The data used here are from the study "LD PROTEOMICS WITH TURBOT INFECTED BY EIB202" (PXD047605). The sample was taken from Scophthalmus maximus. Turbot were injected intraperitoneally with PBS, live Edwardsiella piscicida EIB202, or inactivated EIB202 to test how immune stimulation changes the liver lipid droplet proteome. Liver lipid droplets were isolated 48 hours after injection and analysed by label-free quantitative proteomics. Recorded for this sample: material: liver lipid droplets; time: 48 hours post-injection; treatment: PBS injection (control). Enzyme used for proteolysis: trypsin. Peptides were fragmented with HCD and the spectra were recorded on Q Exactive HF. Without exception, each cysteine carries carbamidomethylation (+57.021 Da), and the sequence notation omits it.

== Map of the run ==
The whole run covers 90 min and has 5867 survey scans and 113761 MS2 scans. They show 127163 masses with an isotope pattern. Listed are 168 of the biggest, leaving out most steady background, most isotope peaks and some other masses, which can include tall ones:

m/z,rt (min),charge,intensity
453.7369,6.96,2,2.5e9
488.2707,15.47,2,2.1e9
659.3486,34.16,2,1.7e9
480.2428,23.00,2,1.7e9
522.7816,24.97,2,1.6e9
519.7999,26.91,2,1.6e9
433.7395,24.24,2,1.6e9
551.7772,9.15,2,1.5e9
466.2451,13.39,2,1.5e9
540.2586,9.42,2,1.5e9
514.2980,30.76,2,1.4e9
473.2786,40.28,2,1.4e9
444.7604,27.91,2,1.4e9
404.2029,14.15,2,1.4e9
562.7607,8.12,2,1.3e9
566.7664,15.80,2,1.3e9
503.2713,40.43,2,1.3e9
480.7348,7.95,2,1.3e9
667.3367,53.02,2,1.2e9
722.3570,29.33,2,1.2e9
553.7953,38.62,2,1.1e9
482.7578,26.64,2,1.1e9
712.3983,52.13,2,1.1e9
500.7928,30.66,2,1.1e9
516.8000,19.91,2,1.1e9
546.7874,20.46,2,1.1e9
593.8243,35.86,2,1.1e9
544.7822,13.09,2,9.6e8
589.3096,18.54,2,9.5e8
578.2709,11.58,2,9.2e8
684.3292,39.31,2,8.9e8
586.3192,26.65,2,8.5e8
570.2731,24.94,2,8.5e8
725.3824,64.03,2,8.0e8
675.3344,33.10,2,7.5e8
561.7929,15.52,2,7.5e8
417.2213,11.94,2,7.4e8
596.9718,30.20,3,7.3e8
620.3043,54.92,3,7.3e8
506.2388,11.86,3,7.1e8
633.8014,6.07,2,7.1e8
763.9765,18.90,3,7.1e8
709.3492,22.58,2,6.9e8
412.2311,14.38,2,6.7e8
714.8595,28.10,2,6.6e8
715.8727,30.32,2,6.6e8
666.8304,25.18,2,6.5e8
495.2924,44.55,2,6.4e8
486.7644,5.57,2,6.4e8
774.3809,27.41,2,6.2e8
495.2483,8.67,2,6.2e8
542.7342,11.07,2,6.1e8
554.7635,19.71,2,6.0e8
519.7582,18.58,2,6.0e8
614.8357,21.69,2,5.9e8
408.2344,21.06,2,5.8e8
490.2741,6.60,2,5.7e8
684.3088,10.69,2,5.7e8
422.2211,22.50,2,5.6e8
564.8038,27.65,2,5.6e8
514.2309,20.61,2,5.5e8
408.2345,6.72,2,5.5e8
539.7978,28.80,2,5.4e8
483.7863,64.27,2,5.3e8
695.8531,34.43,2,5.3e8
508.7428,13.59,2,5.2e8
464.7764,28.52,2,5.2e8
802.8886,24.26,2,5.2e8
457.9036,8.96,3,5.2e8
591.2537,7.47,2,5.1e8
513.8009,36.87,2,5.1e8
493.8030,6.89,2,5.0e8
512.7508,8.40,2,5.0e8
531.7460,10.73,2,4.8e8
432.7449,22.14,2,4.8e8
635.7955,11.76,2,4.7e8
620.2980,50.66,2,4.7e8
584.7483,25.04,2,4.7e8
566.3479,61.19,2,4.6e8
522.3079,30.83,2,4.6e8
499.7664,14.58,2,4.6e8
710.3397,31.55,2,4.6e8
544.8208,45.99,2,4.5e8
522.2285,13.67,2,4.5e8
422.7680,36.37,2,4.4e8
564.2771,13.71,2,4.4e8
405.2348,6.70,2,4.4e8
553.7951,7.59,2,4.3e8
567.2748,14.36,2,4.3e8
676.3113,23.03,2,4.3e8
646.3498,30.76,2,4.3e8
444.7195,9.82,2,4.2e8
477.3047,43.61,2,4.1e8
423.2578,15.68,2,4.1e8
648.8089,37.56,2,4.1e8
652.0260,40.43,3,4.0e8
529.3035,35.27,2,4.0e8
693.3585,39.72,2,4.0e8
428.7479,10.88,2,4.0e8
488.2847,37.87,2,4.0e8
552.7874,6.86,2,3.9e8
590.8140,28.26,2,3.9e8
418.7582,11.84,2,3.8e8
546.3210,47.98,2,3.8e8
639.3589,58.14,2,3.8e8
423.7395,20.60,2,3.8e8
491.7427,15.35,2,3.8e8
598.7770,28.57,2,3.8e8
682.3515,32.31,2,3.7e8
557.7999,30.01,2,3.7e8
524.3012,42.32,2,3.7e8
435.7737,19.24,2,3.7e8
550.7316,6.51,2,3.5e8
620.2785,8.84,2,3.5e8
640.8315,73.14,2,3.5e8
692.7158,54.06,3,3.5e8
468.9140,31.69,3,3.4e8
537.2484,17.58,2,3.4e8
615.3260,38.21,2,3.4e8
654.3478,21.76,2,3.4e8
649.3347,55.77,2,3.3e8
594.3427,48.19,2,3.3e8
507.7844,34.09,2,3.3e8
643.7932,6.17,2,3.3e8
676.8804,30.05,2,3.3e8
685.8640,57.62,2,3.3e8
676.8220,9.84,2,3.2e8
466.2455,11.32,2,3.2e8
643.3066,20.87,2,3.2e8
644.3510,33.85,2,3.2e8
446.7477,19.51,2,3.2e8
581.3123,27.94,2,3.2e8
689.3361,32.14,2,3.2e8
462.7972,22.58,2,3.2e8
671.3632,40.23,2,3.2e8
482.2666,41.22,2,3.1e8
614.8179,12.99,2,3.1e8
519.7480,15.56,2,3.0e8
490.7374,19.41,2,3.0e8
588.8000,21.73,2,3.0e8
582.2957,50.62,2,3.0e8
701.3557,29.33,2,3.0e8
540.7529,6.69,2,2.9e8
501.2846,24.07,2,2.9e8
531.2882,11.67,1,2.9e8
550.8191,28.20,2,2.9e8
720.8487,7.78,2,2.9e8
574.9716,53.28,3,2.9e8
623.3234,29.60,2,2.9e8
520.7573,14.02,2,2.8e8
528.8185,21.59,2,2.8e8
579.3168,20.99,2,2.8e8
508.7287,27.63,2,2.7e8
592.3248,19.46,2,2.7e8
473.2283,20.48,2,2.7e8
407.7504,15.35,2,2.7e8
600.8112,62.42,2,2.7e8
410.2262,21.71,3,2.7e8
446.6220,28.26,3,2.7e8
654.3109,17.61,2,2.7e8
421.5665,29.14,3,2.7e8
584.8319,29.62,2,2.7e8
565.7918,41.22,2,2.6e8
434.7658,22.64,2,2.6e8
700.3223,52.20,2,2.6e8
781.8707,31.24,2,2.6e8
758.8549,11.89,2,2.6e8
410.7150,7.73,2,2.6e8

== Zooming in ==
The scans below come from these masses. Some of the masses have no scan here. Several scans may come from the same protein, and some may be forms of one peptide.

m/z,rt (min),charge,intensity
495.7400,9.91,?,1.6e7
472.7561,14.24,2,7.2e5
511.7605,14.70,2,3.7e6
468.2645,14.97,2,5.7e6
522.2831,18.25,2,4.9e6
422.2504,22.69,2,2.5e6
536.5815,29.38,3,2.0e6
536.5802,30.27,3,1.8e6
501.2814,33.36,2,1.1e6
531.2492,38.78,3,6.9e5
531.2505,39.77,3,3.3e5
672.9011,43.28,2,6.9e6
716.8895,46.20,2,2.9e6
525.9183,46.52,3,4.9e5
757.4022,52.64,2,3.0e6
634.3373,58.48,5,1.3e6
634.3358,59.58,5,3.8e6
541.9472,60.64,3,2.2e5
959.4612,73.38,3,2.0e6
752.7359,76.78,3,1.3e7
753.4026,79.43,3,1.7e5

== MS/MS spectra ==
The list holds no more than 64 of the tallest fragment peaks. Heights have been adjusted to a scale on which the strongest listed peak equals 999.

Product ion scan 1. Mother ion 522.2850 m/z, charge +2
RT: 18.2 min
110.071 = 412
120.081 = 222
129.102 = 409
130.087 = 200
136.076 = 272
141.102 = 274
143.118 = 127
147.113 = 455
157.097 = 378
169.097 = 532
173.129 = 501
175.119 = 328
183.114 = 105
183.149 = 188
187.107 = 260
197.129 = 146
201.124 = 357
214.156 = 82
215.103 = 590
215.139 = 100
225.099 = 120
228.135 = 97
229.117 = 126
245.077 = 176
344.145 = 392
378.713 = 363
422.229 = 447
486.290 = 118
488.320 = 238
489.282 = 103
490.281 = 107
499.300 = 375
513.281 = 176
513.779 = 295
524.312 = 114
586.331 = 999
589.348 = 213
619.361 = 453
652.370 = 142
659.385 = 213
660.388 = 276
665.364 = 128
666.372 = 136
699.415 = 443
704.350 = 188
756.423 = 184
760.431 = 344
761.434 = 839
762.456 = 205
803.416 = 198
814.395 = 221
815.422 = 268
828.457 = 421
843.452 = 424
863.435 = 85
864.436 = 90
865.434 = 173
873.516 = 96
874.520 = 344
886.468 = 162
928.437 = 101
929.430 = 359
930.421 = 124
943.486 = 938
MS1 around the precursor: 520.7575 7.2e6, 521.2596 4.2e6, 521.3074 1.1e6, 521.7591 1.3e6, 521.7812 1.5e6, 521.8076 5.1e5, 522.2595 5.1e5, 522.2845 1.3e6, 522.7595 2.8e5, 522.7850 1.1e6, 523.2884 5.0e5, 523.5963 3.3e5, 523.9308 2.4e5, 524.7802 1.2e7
Ion assignments:
  173.129 a2
  619.361 y5
  422.229 y7++
  843.452 y7
  110.071 imm(H)
  378.713 y6++
  201.124 b2
  175.119 y1
  513.779 p-NH3++
  488.320 y4
  756.423 y6
  513.281 p-H2O++
  183.114 b2-H2O
Possible peptides:
  SLSHMLTVR (0.99)
Protein: Tubby-like protein (F2P81_004501, A0A6A4TIX8)

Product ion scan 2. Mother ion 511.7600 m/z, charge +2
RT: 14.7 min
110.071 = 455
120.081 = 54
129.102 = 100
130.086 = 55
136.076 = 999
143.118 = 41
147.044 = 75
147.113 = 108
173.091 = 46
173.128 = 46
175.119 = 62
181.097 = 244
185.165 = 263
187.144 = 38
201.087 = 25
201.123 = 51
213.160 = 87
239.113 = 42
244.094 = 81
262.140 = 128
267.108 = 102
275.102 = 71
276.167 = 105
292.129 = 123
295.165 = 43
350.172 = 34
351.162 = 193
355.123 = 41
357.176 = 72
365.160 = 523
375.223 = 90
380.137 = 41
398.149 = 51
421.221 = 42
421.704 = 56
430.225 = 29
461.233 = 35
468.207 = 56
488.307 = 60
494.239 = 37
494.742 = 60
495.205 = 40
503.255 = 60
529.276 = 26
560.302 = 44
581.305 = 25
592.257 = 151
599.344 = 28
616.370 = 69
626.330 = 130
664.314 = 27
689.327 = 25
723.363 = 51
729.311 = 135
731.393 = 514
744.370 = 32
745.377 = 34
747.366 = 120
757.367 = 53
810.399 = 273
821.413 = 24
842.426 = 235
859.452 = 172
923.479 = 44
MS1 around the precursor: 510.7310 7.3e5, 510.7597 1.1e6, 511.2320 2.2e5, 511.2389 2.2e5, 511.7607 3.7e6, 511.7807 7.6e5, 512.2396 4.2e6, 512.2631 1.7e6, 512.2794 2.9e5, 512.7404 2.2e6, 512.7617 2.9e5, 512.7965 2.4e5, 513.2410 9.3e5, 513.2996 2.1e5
Ion assignments:
  136.076 imm(Y)
  731.393 y6
  842.426 y7-NH3
  859.452 y7
  262.140 y2
  292.129 b2
  147.113 y1
  129.102 y1-H2O
  375.223 y3
  357.176 int. DQL
  275.102 b2-NH3
  616.370 y5
  488.307 y4
  130.086 y1-NH3
  421.221 y7-H2O++
  430.225 y7++
  599.344 y5-NH3
Possible peptides:
  YQDQLLDK (0.99)
Protein: Charged multivesicular body protein 6 (CHMP6, A0A8D3AK56)

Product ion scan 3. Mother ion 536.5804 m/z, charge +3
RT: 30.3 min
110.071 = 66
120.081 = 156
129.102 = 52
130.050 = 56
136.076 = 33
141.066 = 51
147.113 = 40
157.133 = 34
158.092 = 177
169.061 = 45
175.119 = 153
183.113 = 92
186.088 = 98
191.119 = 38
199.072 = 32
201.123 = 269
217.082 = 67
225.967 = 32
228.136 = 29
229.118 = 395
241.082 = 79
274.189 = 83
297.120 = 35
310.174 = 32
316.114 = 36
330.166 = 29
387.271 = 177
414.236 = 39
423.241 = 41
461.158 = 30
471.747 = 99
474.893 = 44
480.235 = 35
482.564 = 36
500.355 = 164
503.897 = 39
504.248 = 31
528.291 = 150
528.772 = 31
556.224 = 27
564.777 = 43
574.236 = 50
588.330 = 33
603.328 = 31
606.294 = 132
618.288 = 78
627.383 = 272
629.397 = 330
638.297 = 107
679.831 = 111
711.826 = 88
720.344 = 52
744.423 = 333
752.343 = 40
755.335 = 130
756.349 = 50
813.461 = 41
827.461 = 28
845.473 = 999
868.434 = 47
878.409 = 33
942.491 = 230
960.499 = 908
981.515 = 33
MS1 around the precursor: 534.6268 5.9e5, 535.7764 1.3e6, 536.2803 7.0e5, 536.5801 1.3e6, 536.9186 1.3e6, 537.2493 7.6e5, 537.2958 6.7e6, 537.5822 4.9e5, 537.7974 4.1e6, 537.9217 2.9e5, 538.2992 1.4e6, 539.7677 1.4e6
Ion assignments:
  158.092 a2
  120.081 imm(F)
  175.119 y1
  606.294 y10-CH4SO++
  755.335 y6
  679.831 y11-CH4SO++
  638.297 y10++
  186.088 b2
  711.826 y11++
  618.288 y5
  110.071 imm(H)
  868.434 y7
  169.061 b2-NH3
  564.777 y9++
  981.515 y8
Possible peptides:
  NAFM(+15.99)M(+15.99)LIHADQER (0.99)
Protein: Tubby-like protein (F2P81_004501, A0A6A4TIX8)
Further peaks fit a co-eluting peptide: IDTDEIIVR, 2+, precursor 537.30. Ions: b2 229.118, y2 274.189, b3 330.166, y3 387.271, y4 500.355, b5 574.236, y5 629.397, y6 744.423, y7 845.473, y8 960.499

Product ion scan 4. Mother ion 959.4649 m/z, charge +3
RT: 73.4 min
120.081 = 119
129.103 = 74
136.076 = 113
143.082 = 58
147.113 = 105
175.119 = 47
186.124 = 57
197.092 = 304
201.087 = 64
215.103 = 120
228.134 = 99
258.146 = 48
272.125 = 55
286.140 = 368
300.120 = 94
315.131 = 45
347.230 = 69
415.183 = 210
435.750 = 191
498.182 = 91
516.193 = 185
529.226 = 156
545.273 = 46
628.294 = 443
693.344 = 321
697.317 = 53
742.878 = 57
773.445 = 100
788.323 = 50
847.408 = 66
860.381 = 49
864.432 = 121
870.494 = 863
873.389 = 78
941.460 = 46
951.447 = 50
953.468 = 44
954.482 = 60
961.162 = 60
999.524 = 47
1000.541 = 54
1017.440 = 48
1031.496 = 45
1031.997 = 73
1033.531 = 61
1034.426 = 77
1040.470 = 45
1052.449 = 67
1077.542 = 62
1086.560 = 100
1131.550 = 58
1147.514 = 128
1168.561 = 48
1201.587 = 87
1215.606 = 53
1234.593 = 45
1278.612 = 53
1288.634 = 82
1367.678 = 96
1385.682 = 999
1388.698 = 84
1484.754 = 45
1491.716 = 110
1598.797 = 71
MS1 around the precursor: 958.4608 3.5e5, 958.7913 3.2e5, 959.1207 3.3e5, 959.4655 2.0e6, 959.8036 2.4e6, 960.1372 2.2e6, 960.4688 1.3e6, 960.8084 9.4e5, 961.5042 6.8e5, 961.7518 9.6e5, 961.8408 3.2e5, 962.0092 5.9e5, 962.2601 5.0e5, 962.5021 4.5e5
Ion assignments:
  1385.682 y13
  870.494 y8
  628.294 b6
  286.140 b3
  693.344 y13++
  197.092 b2-H2O
  415.183 b4
  435.750 y8++
  516.193 int. PSDSE
  529.226 b5
  1147.514 b10-H2O
  215.103 b2
  136.076 imm(Y)
  1491.716 b13
  147.113 y1
  1086.560 y10
  773.445 y7
  228.134 int. IN
  1367.678 y13-H2O
  300.120 int. PSD
  1201.587 y11
  1288.634 y12
  1034.426 b9-H2O
  129.103 y1-H2O
  1598.797 y15
  347.230 y3
  201.087 int. AE
  143.082 int. AA
  742.878 y14++
  272.125 int. AAE
  1278.612 b11
  788.323 b7
  258.146 a3
  315.131 int. AEN
  1484.754 y14
  953.468 p-H2O+++
Possible peptides:
  (+42.01)-TAAENVCYTLINVPSDSEPPSEISLK (0.99)
Protein: Tubby-like protein (F2P81_004501, A0A6A4TIX8)

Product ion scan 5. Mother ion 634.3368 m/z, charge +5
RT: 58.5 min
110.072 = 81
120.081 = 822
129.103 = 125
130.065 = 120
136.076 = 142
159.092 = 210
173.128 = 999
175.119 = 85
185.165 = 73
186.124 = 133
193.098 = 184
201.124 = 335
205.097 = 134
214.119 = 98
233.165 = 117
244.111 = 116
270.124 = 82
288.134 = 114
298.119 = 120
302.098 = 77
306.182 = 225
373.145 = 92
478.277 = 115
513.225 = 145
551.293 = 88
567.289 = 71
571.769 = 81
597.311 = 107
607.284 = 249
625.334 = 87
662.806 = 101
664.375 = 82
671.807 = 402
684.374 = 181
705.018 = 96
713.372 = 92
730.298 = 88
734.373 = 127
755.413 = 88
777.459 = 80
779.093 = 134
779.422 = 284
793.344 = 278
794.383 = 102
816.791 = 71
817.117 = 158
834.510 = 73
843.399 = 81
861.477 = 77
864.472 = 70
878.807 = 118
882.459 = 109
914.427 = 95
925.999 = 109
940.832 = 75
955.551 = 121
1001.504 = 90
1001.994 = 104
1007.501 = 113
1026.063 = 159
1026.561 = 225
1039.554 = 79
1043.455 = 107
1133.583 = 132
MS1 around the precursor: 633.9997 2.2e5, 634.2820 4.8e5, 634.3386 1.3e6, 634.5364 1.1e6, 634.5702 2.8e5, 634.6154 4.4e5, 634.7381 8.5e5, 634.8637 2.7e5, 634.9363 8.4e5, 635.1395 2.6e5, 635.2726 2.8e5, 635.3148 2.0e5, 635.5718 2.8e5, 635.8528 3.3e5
Ion assignments:
  173.128 a2
  120.081 imm(F)
  201.124 b2
  779.422 y22+++ isotope
  1026.561 y19++ isotope
  684.374 y19+++
  1026.063 y19++
  779.093 y22+++
  1133.583 y11
  878.807 y25+++
  925.999 y17++
  597.311 y5
  755.413 y21+++
  175.119 y1
  110.072 imm(H)
  302.098 int. GED
  861.477 y16++
  940.832 y27+++
  567.289 y11++
  816.791 y23+++
  864.472 y8
Possible peptides:
  SIFGEDALANVSIEKPIHLGPDAPVN(+0.98)GHIR (0.80)
Protein: Tubby-like protein (F2P81_004501, A0A6A4TIX8), if the peptide is right

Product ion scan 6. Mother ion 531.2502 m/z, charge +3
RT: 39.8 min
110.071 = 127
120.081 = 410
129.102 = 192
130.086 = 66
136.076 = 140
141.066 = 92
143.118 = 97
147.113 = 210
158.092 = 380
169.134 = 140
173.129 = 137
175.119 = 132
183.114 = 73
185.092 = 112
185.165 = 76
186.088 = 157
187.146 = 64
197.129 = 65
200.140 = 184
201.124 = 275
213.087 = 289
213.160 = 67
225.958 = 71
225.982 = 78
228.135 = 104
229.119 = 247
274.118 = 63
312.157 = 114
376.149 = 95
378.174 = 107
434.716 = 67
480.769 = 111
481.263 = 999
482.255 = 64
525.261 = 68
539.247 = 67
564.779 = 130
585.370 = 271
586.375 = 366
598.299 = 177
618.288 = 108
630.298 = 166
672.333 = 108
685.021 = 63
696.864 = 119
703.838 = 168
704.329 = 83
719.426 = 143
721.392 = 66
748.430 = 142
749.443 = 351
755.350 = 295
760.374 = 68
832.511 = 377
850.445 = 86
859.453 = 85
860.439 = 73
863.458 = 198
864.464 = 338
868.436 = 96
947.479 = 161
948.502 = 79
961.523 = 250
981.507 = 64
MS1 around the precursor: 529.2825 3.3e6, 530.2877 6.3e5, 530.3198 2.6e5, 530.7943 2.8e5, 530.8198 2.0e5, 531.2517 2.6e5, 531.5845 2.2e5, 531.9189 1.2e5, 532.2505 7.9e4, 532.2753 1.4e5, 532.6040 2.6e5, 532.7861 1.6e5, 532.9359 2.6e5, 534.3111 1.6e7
Relative to scan 3, the neutral mass is about 15.99 Da lighter. Recurring here: that scan's b2, y1, y5, y6, y7, y8 and y9++. Moved by the same mass, divided by the ion's charge: that scan's y10++ to 630.298, y11++ to 703.838.
Ion assignments:
  120.081 imm(F)
  158.092 a2
  755.350 y6
  598.299 y10-CH4SO++
  703.838 y11++
  630.298 y10++
  186.088 b2
  175.119 y1
  564.779 y9++
  110.071 imm(H)
  618.288 y5
  378.174 y6++
  868.436 y7
  434.716 y7++
  482.255 y8-H2O++
  981.507 y8
Possible peptides:
  NAFMM(+15.99)LIHADQER (0.95)
Protein: Tubby-like protein (F2P81_004501, A0A6A4TIX8)

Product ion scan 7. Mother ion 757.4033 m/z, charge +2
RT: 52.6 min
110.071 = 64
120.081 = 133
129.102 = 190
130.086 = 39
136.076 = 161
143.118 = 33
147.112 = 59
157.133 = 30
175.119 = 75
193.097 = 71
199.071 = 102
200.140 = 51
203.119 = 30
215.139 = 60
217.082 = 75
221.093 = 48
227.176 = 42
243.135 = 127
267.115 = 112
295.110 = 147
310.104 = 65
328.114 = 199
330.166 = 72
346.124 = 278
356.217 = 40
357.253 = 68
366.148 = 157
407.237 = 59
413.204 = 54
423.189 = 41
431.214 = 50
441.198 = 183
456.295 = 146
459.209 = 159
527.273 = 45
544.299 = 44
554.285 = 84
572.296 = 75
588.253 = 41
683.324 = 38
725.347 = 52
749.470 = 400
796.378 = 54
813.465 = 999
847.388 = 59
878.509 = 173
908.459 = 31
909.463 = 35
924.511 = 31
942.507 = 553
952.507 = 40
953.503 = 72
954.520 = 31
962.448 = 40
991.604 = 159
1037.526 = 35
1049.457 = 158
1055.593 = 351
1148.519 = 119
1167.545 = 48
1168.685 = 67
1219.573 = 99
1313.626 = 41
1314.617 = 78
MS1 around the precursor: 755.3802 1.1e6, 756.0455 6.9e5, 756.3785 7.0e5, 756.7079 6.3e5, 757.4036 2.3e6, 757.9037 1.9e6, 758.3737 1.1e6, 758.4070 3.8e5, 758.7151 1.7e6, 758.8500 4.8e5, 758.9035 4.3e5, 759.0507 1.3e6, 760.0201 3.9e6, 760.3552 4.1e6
Ion assignments:
  813.465 y7
  942.507 y8
  749.470 y7-CH4SO
  1055.593 y9
  346.124 b3
  328.114 b3-H2O
  441.198 b4-H2O
  878.509 y8-CH4SO
  459.209 b4
  456.295 y4
  243.135 int. EL
  199.071 b2-H2O
  554.285 b5-H2O
  217.082 b2
  175.119 y1
  572.296 b5
  330.166 int. SEL
  1168.685 y10
  215.139 int. EL-CO
  407.237 y7++
  431.214 a4
  544.299 a5
  227.176 int. LL
  356.217 int. ELL
  683.324 b6-H2O
Possible peptides:
  ESELLEPLM(+15.99)PAIR (0.99)
Protein: Tubby-like protein (F2P81_004501, A0A6A4TIX8)

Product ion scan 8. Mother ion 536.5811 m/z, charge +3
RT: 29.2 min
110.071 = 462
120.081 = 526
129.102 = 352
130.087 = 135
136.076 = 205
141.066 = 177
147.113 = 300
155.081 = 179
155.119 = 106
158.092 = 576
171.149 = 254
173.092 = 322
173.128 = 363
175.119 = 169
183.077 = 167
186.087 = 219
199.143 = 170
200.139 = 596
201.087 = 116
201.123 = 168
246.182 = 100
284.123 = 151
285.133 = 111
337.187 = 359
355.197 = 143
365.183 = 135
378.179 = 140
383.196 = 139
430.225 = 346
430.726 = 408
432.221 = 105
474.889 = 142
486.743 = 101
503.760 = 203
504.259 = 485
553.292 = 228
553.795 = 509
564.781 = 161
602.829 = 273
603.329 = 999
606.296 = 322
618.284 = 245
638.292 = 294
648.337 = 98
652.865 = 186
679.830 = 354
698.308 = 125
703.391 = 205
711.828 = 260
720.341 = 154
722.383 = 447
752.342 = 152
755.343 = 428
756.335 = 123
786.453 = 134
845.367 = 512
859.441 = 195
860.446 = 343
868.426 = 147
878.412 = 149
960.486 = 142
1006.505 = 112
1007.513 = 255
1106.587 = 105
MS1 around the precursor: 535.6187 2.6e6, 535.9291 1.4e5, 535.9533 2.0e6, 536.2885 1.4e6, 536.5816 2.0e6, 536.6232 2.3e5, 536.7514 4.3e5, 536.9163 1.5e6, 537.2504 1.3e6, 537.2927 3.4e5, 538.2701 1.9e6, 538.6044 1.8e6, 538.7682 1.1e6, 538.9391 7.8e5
Same precursor as scan 3. Shared peaks include scan 3's b2, y1, y5, y6, y7, y9++, y10++ and y11++.
Ion assignments:
  158.092 a2
  120.081 imm(F)
  110.071 imm(H)
  755.343 y6
  679.830 y11-CH4SO++
  606.296 y10-CH4SO++
  638.292 y10++
  711.828 y11++
  618.284 y5
  186.087 b2
  175.119 y1
  564.781 y9++
  868.426 y7
  474.889 y11+++
  378.179 y6++
  432.221 y3
Possible peptides:
  NAFM(+15.99)M(+15.99)LIHADQER (0.99)
Protein: Tubby-like protein (F2P81_004501, A0A6A4TIX8)

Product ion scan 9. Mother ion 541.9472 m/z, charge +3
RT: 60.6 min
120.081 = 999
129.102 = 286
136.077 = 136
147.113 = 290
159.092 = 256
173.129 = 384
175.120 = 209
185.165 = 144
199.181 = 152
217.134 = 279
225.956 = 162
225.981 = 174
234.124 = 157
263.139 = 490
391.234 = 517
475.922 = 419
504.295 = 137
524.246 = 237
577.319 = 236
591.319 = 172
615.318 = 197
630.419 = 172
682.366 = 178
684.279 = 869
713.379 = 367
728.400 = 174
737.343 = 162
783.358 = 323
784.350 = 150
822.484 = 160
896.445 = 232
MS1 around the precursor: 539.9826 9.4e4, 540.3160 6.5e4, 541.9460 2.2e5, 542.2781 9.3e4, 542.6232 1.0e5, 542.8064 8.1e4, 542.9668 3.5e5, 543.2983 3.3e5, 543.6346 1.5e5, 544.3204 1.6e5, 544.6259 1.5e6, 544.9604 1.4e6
Ion assignments:
  684.279 y5
  783.358 y6
  524.246 y4
  896.445 y7
  175.120 y1
  615.318 b5
  728.400 b6
  199.181 a2
  136.077 imm(Y)
Possible peptides:
  LLQEMILVCDAYR (0.99)
Protein: Tubby-like protein (F2P81_004501, A0A6A4TIX8)

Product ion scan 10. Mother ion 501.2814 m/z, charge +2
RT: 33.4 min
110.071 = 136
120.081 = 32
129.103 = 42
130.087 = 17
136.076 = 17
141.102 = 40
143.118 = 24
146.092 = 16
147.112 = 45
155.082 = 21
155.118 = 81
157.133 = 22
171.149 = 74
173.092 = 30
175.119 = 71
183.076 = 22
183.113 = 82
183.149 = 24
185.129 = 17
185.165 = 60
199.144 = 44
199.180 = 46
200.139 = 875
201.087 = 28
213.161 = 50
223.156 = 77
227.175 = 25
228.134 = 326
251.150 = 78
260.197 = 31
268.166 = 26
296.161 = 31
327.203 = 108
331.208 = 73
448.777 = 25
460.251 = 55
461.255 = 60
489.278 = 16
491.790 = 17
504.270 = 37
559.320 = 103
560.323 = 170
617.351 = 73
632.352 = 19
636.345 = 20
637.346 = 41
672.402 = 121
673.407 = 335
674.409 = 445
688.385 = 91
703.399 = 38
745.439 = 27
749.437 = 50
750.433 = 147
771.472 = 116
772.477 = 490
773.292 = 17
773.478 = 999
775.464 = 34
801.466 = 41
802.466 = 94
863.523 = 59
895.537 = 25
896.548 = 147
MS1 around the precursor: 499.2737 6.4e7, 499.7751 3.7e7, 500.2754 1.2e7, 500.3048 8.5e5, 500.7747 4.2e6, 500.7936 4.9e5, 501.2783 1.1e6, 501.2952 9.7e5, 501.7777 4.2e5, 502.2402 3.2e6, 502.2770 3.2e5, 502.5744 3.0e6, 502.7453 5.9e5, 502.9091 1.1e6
Ion assignments:
  688.385 y6
  617.351 y5
  147.112 y1
  129.103 y1-H2O
  801.466 y7
  504.270 y4
  296.161 b3-H2O
  260.197 y2
  173.092 a2
  201.087 b2
  183.076 b2-H2O
  130.087 y1-NH3
Possible peptides:
  EALALDEIK (0.90)
Protein: ADP-ribosylation factor-like protein 2 (arl2, A0A2U9BAA7)
Further peaks fit a co-eluting peptide: NIVLVEGVR, 2+, precursor 499.80. Ions: y1 175.119, b2 228.134, b3 327.203, y3 331.208, y4 460.251, y5 559.320, y6 672.402, y7 771.472

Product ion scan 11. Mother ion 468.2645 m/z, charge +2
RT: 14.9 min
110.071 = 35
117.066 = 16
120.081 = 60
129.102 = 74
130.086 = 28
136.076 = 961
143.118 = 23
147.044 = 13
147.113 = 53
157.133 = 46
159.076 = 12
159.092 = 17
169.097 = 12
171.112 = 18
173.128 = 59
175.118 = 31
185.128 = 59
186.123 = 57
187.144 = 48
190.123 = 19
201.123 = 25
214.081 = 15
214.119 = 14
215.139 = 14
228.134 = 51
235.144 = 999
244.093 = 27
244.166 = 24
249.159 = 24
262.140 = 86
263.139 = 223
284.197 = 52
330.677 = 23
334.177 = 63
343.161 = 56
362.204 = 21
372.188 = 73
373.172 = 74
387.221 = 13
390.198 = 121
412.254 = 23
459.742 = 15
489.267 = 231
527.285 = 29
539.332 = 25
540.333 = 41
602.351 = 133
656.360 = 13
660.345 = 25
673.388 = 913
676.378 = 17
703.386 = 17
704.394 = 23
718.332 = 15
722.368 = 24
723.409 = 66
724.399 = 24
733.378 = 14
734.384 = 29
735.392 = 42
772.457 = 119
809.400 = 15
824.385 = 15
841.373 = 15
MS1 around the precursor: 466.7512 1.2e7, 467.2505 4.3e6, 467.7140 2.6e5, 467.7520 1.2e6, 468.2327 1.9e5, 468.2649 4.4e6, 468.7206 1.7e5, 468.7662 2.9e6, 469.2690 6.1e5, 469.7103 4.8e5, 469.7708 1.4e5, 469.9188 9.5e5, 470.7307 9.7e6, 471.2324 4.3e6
Ion assignments:
  235.144 a2
  136.076 imm(Y)
  673.388 y6
  489.267 y4
  263.139 b2
  602.351 y5
  390.198 y3
  772.457 y7
  262.140 y2
  129.102 y1-H2O
  373.172 y3-NH3
  372.188 y3-H2O
  334.177 b3
  185.128 int. AI
  343.161 int. VQD
  147.113 y1
  284.197 int. VAI
  228.134 int. VQ
  157.133 int. AI-CO
  130.086 y1-NH3
  244.093 int. QD
  412.254 int. AIVQ
  143.118 int. VA-CO
  171.112 int. VA
  656.360 y6-NH3
Possible peptides:
  YVAIVQDK (0.99)
Protein: Tubby-like protein (F2P81_004501, A0A6A4TIX8)

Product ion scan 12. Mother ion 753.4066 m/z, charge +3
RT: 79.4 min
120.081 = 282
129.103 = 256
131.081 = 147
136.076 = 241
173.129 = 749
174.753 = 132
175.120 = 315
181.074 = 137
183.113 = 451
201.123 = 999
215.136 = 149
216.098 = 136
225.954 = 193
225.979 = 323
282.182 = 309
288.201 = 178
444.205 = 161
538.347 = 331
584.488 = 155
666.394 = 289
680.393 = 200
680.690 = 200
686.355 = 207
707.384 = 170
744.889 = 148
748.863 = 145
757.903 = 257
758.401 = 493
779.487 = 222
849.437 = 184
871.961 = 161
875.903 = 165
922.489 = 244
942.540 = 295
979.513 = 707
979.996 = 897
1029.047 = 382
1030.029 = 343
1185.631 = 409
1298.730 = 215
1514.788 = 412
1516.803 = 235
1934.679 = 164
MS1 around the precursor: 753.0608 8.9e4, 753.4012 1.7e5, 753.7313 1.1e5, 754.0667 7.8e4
Ion assignments:
  201.123 b2
  173.129 a2
  979.513 y16++
  758.401 y12++ isotope
  183.113 b2-H2O
  1514.788 y12
  1185.631 y9
  1029.047 y17++
  538.347 y4
  175.120 y1
  282.182 b3-H2O
  942.540 y7
  666.394 y5
  757.903 y12++
  922.489 y15++
  136.076 imm(Y)
  779.487 y6
  1298.730 y10
  288.201 y2
  707.384 y11++
  871.961 y14++
  216.098 int. NT
Possible peptides:
  VTVNTN(+0.98)ITDLNEYLQHILR as its M+1 isotope (0.85)
Protein: Tubby-like protein (F2P81_004501, A0A6A4TIX8)

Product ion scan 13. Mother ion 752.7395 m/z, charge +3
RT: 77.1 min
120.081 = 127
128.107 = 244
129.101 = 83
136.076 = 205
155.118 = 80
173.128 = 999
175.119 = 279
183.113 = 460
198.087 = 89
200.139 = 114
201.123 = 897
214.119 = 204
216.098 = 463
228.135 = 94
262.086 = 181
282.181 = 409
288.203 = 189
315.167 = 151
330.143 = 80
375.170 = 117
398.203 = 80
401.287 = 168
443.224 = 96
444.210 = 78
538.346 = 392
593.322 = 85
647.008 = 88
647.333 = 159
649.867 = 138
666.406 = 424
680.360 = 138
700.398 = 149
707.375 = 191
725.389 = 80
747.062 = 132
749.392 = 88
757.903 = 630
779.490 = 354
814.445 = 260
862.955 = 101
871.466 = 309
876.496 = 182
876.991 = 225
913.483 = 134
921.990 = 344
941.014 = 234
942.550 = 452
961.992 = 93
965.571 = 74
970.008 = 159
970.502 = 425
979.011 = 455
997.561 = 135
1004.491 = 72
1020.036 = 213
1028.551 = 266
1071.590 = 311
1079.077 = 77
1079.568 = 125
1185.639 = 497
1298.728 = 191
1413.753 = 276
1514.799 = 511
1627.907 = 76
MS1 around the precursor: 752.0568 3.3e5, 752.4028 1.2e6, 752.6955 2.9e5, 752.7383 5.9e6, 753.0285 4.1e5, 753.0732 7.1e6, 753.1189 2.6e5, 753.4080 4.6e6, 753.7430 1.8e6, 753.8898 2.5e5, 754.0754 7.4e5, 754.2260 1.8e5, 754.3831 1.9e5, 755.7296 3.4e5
Ion assignments:
  173.128 a2
  201.123 b2
  757.903 y12++
  1514.799 y12
  1185.639 y9
  216.098 int. NT
  183.113 b2-H2O
  979.011 y16++
  942.550 y7
  970.502 y16-NH3++
  666.406 y5
  282.181 b3-H2O
  538.346 y4
  779.490 y6
  921.990 y15++
  1071.590 y8
  871.466 y14++
  175.119 y1
  1413.753 y11
  1028.551 y17++
  814.445 y13++
  1020.036 y17-NH3++
  136.076 imm(Y)
  214.119 int. VN
  707.375 y11++
  1298.728 y10
  288.203 y2
  401.287 y3
  970.008 y16-H2O++
  315.167 int. TVN
  649.867 y10++
  913.483 y15-NH3++
  747.062 p-NH3+++
  200.139 int. NI-CO
  862.955 y14-NH3++
  443.224 int. NTNI
  228.135 int. NI
  198.087 int. NT-H2O
  749.392 y12-NH3++
  593.322 y9++
  725.389 b7-NH3
  330.143 int. NTN
  444.210 int. NITD
  1079.077 y18++
Possible peptides:
  VTVNTNITDLNEYLQHILR (0.99)
Protein: Tubby-like protein (F2P81_004501, A0A6A4TIX8)

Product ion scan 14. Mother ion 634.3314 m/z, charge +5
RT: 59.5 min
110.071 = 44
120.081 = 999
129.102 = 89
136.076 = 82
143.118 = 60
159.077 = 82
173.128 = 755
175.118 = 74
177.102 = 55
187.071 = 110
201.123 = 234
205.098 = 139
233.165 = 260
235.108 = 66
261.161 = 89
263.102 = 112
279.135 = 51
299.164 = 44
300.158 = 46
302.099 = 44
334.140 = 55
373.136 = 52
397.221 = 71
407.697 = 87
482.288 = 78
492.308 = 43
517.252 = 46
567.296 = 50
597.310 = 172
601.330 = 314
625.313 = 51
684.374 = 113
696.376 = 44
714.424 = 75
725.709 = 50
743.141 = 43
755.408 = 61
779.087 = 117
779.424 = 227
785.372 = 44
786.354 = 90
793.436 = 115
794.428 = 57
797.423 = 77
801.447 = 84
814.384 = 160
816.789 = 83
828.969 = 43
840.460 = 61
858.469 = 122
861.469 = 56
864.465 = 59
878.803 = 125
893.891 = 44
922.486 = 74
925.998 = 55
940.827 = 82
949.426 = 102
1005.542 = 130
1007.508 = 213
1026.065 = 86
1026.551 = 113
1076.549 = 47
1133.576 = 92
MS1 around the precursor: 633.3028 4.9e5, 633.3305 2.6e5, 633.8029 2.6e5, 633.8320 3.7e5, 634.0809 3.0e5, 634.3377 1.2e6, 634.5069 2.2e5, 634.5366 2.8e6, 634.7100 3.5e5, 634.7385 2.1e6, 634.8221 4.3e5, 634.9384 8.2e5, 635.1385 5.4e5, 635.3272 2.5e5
Ion assignments:
  120.081 imm(F)
  173.128 a2
  233.165 int. IF-CO
  201.123 b2
  779.424 y22+++ isotope
  597.310 y5
  205.098 int. FG
  878.803 y25+++
  779.087 y22+++
  793.436 y7
  684.374 y19+++
  187.071 int. GE
  1133.576 y11
  261.161 int. IF
  1026.065 y19++
  816.789 y23+++
  940.827 y27+++
  159.077 int. GE-CO
  482.288 y4
  797.423 y15++
  175.118 y1
  397.221 y7++
  840.460 y24+++
  755.408 y21+++
  864.465 y8
  861.469 y16++
  925.998 y17++
  334.140 int. FGE
  177.102 int. FG-CO
  373.136 int. GEDA
  567.296 y11++
  1076.549 y10
  300.158 int. DAL
  302.099 int. GED
  299.164 y5++
  110.071 imm(H)
  696.376 y6
Possible peptides:
  SIFGEDALANVSIEKPIHLGPDAPVN(+0.98)GHIR (0.90)
Protein: Tubby-like protein (F2P81_004501, A0A6A4TIX8)

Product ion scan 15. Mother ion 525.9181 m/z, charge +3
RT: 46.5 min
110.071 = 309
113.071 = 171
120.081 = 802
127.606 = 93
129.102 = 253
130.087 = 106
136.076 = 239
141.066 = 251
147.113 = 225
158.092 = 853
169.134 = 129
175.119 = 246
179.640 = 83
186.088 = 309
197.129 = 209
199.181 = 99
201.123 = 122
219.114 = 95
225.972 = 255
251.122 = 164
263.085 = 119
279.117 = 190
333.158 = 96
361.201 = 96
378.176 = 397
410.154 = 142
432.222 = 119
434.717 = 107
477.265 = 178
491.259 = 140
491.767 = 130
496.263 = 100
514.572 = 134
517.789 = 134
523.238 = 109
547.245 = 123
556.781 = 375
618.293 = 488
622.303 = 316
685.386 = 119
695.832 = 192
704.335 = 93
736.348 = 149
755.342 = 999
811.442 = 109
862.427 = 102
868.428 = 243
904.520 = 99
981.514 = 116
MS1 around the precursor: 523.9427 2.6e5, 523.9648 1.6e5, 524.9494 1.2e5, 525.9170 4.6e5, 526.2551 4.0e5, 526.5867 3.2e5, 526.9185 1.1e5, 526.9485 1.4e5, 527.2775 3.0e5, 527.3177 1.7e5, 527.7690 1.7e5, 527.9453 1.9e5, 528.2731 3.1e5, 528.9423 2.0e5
Against scan 6, this peptide measures about 16.00 Da lighter. Recurring here: scan 6's b2, y1, y5, y6, y6++, y7, y7++ and y8. Moved by the same mass, divided by the ion's charge: scan 6's y9++ to 556.781, y10++ to 622.303, y11++ to 695.832.
Ion assignments:
  755.342 y6
  158.092 a2
  120.081 imm(F)
  618.293 y5
  378.176 y6++
  556.781 y9++
  622.303 y10++
  110.071 imm(H)
  186.088 b2
  175.119 y1
  868.428 y7
  695.832 y11++
  279.117 int. FM
  251.122 int. FM-CO
  491.259 y8++
  547.245 y4
  432.222 y3
  981.514 y8
  523.238 int. FMML
  434.717 y7++
  333.158 b3
  219.114 int. AF
Possible peptides:
  NAFMMLIHADQER (0.99)
Protein: Tubby-like protein (F2P81_004501, A0A6A4TIX8)

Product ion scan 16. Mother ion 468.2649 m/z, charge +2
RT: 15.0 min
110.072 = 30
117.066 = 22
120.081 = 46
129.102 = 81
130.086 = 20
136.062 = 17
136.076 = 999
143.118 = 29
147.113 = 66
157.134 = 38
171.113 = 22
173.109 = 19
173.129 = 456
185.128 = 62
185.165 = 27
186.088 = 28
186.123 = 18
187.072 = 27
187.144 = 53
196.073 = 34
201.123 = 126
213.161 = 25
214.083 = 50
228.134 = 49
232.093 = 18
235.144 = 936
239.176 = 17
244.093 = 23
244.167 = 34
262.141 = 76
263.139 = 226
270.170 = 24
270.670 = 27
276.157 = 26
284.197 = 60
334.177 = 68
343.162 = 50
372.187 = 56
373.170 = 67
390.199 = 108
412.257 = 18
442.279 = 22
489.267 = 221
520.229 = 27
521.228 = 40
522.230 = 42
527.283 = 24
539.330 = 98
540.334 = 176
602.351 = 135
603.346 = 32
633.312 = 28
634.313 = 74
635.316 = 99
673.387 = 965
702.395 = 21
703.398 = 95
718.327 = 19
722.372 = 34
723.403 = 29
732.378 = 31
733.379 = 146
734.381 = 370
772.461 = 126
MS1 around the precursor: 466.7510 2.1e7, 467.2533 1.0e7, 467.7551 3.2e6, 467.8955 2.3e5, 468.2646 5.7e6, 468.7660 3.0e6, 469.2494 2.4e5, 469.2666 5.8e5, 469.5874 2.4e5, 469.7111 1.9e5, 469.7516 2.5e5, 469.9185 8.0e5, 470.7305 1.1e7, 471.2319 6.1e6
The same precursor as scan 11 and at about the same time. The peaks in common include scan 11's b3, y1, y2, y3, y4, y5, y6 and y7.
Ion assignments:
  136.076 imm(Y)
  673.387 y6
  235.144 a2
  263.139 b2
  489.267 y4
  602.351 y5
  772.461 y7
  390.199 y3
  129.102 y1-H2O
  262.141 y2
  334.177 b3
  373.170 y3-NH3
  147.113 y1
  185.128 int. AI
  284.197 int. VAI
  372.187 y3-H2O
  343.162 int. VQD
  228.134 int. VQ
  157.134 int. AI-CO
  143.118 int. VA-CO
  185.165 int. IV-CO
  213.161 int. IV
  244.093 int. QD
  171.113 int. VA
  130.086 y1-NH3
  412.257 int. AIVQ
Possible peptides:
  YVAIVQDK (0.99)
Protein: Tubby-like protein (F2P81_004501, A0A6A4TIX8)

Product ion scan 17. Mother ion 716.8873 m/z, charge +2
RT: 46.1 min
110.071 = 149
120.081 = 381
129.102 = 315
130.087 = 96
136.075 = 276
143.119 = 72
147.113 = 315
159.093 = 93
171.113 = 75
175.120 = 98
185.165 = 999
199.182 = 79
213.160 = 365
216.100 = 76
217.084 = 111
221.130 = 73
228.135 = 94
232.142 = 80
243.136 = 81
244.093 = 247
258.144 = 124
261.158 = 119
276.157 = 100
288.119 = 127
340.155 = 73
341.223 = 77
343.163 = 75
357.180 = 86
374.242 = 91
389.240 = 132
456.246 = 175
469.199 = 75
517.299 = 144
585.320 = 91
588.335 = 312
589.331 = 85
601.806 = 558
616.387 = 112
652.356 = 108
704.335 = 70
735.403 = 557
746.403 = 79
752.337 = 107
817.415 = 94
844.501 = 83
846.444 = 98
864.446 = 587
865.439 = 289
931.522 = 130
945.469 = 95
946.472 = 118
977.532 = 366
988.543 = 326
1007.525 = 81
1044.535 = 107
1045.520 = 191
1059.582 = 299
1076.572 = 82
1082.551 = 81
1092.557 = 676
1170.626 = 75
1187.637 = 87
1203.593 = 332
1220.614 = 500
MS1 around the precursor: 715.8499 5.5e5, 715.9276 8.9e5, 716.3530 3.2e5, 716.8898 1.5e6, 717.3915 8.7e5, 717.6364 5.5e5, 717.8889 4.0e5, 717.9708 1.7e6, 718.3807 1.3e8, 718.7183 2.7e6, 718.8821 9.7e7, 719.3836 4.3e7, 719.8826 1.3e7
Ion assignments:
  185.165 a2
  1092.557 y9
  864.446 y7
  601.806 y10-H2O++
  735.403 y6
  1220.614 y10
  120.081 imm(F)
  977.532 y8
  213.160 b2
  1203.593 y10-NH3
  129.102 y1-H2O
  147.113 y1
  588.335 y5
  244.093 int. QD
  456.246 b4
  517.299 y4
  389.240 y3
  258.144 y2-H2O
  1044.535 b9
  276.157 y2
  130.087 y1-NH3
  228.135 int. VQ
  243.136 int. LE
  216.100 int. QD-CO
  343.163 int. VQD
Possible peptides:
  LVQDLEFAQIEK (0.99)
Protein: Charged multivesicular body protein 6 (CHMP6, A0A8D3AK56)

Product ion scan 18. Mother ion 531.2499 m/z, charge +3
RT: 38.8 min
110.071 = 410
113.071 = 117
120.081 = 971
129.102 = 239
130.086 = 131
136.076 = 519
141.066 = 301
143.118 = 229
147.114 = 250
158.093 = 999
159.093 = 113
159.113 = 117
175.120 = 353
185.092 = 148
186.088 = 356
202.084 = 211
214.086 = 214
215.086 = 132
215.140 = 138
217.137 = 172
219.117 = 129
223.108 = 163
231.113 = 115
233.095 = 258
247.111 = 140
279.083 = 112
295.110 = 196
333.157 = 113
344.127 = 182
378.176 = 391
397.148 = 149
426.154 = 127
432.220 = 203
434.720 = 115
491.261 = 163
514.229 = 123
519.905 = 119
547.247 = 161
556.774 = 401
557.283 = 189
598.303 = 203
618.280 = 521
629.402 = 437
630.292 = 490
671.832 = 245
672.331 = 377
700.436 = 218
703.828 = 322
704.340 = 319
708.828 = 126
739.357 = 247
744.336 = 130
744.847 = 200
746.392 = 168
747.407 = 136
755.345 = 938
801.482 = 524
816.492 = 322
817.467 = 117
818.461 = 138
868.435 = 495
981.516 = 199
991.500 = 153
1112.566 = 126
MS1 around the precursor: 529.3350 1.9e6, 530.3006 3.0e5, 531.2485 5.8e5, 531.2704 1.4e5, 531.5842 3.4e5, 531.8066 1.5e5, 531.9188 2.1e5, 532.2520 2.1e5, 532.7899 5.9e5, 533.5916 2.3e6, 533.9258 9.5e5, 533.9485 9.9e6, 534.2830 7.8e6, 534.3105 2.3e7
The same precursor as scan 6. A modification may sit on another residue here, which would move the fragments between the two sites. The peaks in common include scan 6's y5, y6, y6++, y7, y7++, y8, y10++ and y11++.
Ion assignments:
  158.093 a2
  120.081 imm(F)
  755.345 y6
  618.280 y5
  868.435 y7
  630.292 y10++
  110.071 imm(H)
  556.774 y9++
  378.176 y6++
  672.331 y11-CH4SO++ isotope
  186.088 b2
  175.120 y1
  703.828 y11++
  739.357 y12++
  671.832 y11-CH4SO++
  432.220 y3
  598.303 y10-CH4SO++
  981.516 y8
  295.110 int. FM(+15.99)
  491.261 y8++
  547.247 y4
  426.154 int. FM(+15.99)M
  1112.566 y9
  434.720 y7++
  333.157 b3
  279.083 int. M(+15.99)M
Possible peptides:
  NAFM(+15.99)MLIHADQER (0.90)
  NAFMM(+15.99)LIHADQER (0.05)
The site of the modification is ambiguous.
Protein: Tubby-like protein (F2P81_004501, A0A6A4TIX8)

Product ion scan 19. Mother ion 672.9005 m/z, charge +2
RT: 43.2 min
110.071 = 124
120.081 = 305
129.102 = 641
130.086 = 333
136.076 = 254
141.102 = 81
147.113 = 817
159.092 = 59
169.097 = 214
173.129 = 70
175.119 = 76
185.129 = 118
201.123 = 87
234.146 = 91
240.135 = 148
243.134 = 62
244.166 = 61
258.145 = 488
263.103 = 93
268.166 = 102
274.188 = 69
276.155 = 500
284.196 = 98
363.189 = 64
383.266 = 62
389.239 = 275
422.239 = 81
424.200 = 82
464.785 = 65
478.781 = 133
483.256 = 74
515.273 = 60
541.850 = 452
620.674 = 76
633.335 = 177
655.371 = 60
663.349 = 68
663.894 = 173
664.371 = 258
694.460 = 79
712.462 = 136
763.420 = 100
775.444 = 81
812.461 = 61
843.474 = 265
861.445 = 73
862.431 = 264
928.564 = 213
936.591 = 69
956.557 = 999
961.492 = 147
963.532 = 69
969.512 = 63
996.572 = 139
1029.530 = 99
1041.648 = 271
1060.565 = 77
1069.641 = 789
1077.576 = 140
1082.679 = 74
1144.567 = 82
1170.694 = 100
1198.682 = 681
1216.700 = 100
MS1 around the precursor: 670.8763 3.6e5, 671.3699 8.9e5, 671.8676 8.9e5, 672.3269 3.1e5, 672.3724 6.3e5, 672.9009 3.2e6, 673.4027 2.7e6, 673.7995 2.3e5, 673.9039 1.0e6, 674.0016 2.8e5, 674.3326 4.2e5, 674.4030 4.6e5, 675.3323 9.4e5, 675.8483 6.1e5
Ion assignments:
  956.557 b8
  147.113 y1
  1069.641 b9
  1198.682 b10
  129.102 y1-H2O
  276.155 y2
  258.145 y2-H2O
  541.850 y9++
  130.086 y1-NH3
  120.081 imm(F)
  389.239 y3
  1041.648 a9
  843.474 b7
  928.564 a8
  633.335 b5
  663.894 p-H2O++
  712.462 y6
  478.781 b8++
  1170.694 a10
  263.103 b2
  422.239 b7++
  243.134 int. IE
Possible peptides:
  FDTLRPLIIEK (0.99)
Protein: Tubby-like protein (F2P81_004501, A0A6A4TIX8)

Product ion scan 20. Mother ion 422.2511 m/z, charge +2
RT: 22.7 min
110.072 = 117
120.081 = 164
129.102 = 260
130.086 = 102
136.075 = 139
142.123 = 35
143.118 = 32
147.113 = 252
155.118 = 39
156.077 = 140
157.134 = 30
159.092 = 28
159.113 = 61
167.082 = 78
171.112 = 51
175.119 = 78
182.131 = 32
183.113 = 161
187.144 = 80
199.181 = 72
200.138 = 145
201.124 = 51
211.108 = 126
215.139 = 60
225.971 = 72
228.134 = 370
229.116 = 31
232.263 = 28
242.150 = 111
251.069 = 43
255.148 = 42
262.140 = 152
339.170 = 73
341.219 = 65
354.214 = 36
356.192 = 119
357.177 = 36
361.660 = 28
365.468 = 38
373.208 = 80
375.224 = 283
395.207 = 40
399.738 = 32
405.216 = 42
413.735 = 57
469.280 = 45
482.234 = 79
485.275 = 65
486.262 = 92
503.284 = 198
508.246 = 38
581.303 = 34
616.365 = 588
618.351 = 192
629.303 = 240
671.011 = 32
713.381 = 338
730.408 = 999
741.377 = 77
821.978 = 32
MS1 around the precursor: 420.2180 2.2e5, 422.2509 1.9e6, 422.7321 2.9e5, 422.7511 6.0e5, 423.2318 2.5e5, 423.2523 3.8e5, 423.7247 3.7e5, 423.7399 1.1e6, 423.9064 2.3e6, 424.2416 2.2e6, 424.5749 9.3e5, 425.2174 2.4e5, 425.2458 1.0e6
Ion assignments:
  730.408 y6
  616.365 y5
  228.134 b2
  713.381 y6-NH3
  375.224 y3
  129.102 y1-H2O
  147.113 y1
  503.284 y4
  262.140 y2
  200.138 a2
  211.108 b2-NH3
  356.192 int. NLQ
  242.150 int. LQ
  130.086 y1-NH3
  341.219 b3
  485.275 y4-H2O
  413.735 p-NH3++
  201.124 int. LD-CO
  469.280 b4
  357.177 int. QLD
  229.116 int. LD
Possible peptides:
  INLQLDK (0.99)
Protein: Charged multivesicular body protein 6 (CHMP6, A0A8D3AK56)

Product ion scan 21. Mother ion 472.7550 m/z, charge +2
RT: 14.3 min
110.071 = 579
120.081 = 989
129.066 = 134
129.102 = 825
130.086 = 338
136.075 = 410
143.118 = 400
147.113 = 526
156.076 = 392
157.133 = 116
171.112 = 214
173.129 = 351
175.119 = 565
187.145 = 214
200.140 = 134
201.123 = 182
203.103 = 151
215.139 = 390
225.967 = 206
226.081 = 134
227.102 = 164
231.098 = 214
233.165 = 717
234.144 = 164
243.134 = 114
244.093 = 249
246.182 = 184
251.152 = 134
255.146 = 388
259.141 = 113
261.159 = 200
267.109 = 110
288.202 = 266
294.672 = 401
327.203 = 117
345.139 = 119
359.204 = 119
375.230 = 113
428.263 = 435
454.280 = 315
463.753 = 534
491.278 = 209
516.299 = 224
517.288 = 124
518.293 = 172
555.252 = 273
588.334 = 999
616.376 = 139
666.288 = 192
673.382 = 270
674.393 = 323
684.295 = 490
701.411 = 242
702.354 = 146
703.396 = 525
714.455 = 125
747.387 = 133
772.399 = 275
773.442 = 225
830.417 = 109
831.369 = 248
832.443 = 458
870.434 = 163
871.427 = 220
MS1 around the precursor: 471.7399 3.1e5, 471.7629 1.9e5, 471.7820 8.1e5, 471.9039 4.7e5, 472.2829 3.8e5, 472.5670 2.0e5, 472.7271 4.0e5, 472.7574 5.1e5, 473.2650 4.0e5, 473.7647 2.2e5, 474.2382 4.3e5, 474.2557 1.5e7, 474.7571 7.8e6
Ion assignments:
  588.334 y6
  129.102 y1-H2O
  463.753 p-H2O++
  147.113 y1
  294.672 y6++
  130.086 y1-NH3
  244.093 b2
  701.411 y7
  491.278 y5
  234.144 y2
  226.081 b2-H2O
Possible peptides:
  QDLPGSLSK (0.85)
Protein: ADP-ribosylation factor-like protein 2 (arl2, A0A2U9BAA7)

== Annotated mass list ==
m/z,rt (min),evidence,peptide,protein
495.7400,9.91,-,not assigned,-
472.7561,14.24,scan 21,QDLPGSLSK,arl2
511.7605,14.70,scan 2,YQDQLLDK,CHMP6
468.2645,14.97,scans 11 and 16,YVAIVQDK,Tubby-like protein (A0A6A4TIX8)
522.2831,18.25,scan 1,SLSHMLTVR,Tubby-like protein (A0A6A4TIX8)
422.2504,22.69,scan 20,INLQLDK,CHMP6
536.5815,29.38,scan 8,NAFM(+15.99)M(+15.99)LIHADQER,Tubby-like protein (A0A6A4TIX8)
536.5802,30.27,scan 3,NAFM(+15.99)M(+15.99)LIHADQER,Tubby-like protein (A0A6A4TIX8)
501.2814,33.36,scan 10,EALALDEIK,arl2
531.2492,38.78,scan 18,NAFM(+15.99)MLIHADQER (site uncertain),Tubby-like protein (A0A6A4TIX8)
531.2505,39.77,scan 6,NAFMM(+15.99)LIHADQER,Tubby-like protein (A0A6A4TIX8)
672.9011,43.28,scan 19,FDTLRPLIIEK,Tubby-like protein (A0A6A4TIX8)
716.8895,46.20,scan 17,LVQDLEFAQIEK,CHMP6
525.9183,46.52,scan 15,NAFMMLIHADQER,Tubby-like protein (A0A6A4TIX8)
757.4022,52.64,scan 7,ESELLEPLM(+15.99)PAIR,Tubby-like protein (A0A6A4TIX8)
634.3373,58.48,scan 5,SIFGEDALANVSIEKPIHLGPDAPVN(+0.98)GHIR (uncertain),"Tubby-like protein (A0A6A4TIX8), if the peptide is right"
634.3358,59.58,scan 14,SIFGEDALANVSIEKPIHLGPDAPVN(+0.98)GHIR,Tubby-like protein (A0A6A4TIX8)
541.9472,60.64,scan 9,LLQEMILVCDAYR,Tubby-like protein (A0A6A4TIX8)
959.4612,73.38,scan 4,(+42.01)-TAAENVCYTLINVPSDSEPPSEISLK,Tubby-like protein (A0A6A4TIX8)
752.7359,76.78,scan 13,VTVNTNITDLNEYLQHILR,Tubby-like protein (A0A6A4TIX8)
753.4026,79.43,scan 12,VTVNTN(+0.98)ITDLNEYLQHILR as its M+1 isotope,Tubby-like protein (A0A6A4TIX8)

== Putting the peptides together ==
- Scans 1, 3, 4, 6, 7, 8, 9, 11, 12, 13, 14, 15, 16, 18 and 19: 9 peptides of Tubby-like protein (F2P81_004501, A0A6A4TIX8). These scans cover residues 2-27, 94-106, 129-141, 192-204, 431-441, 568-575, 638-646, 853-871 and 899-928 of its 1681 residues. Scan 5 may belong here too.
- Scans 2, 17 and 20: 3 peptides of Charged multivesicular body protein 6 (CHMP6, A0A8D3AK56). These scans cover residues 35-41, 67-74 and 85-96 of its 203 residues.
- Scans 10 and 21: 2 peptides of ADP-ribosylation factor-like protein 2 (arl2, A0A2U9BAA7). These scans cover residues 127-135 and 140-148 of its 184 residues.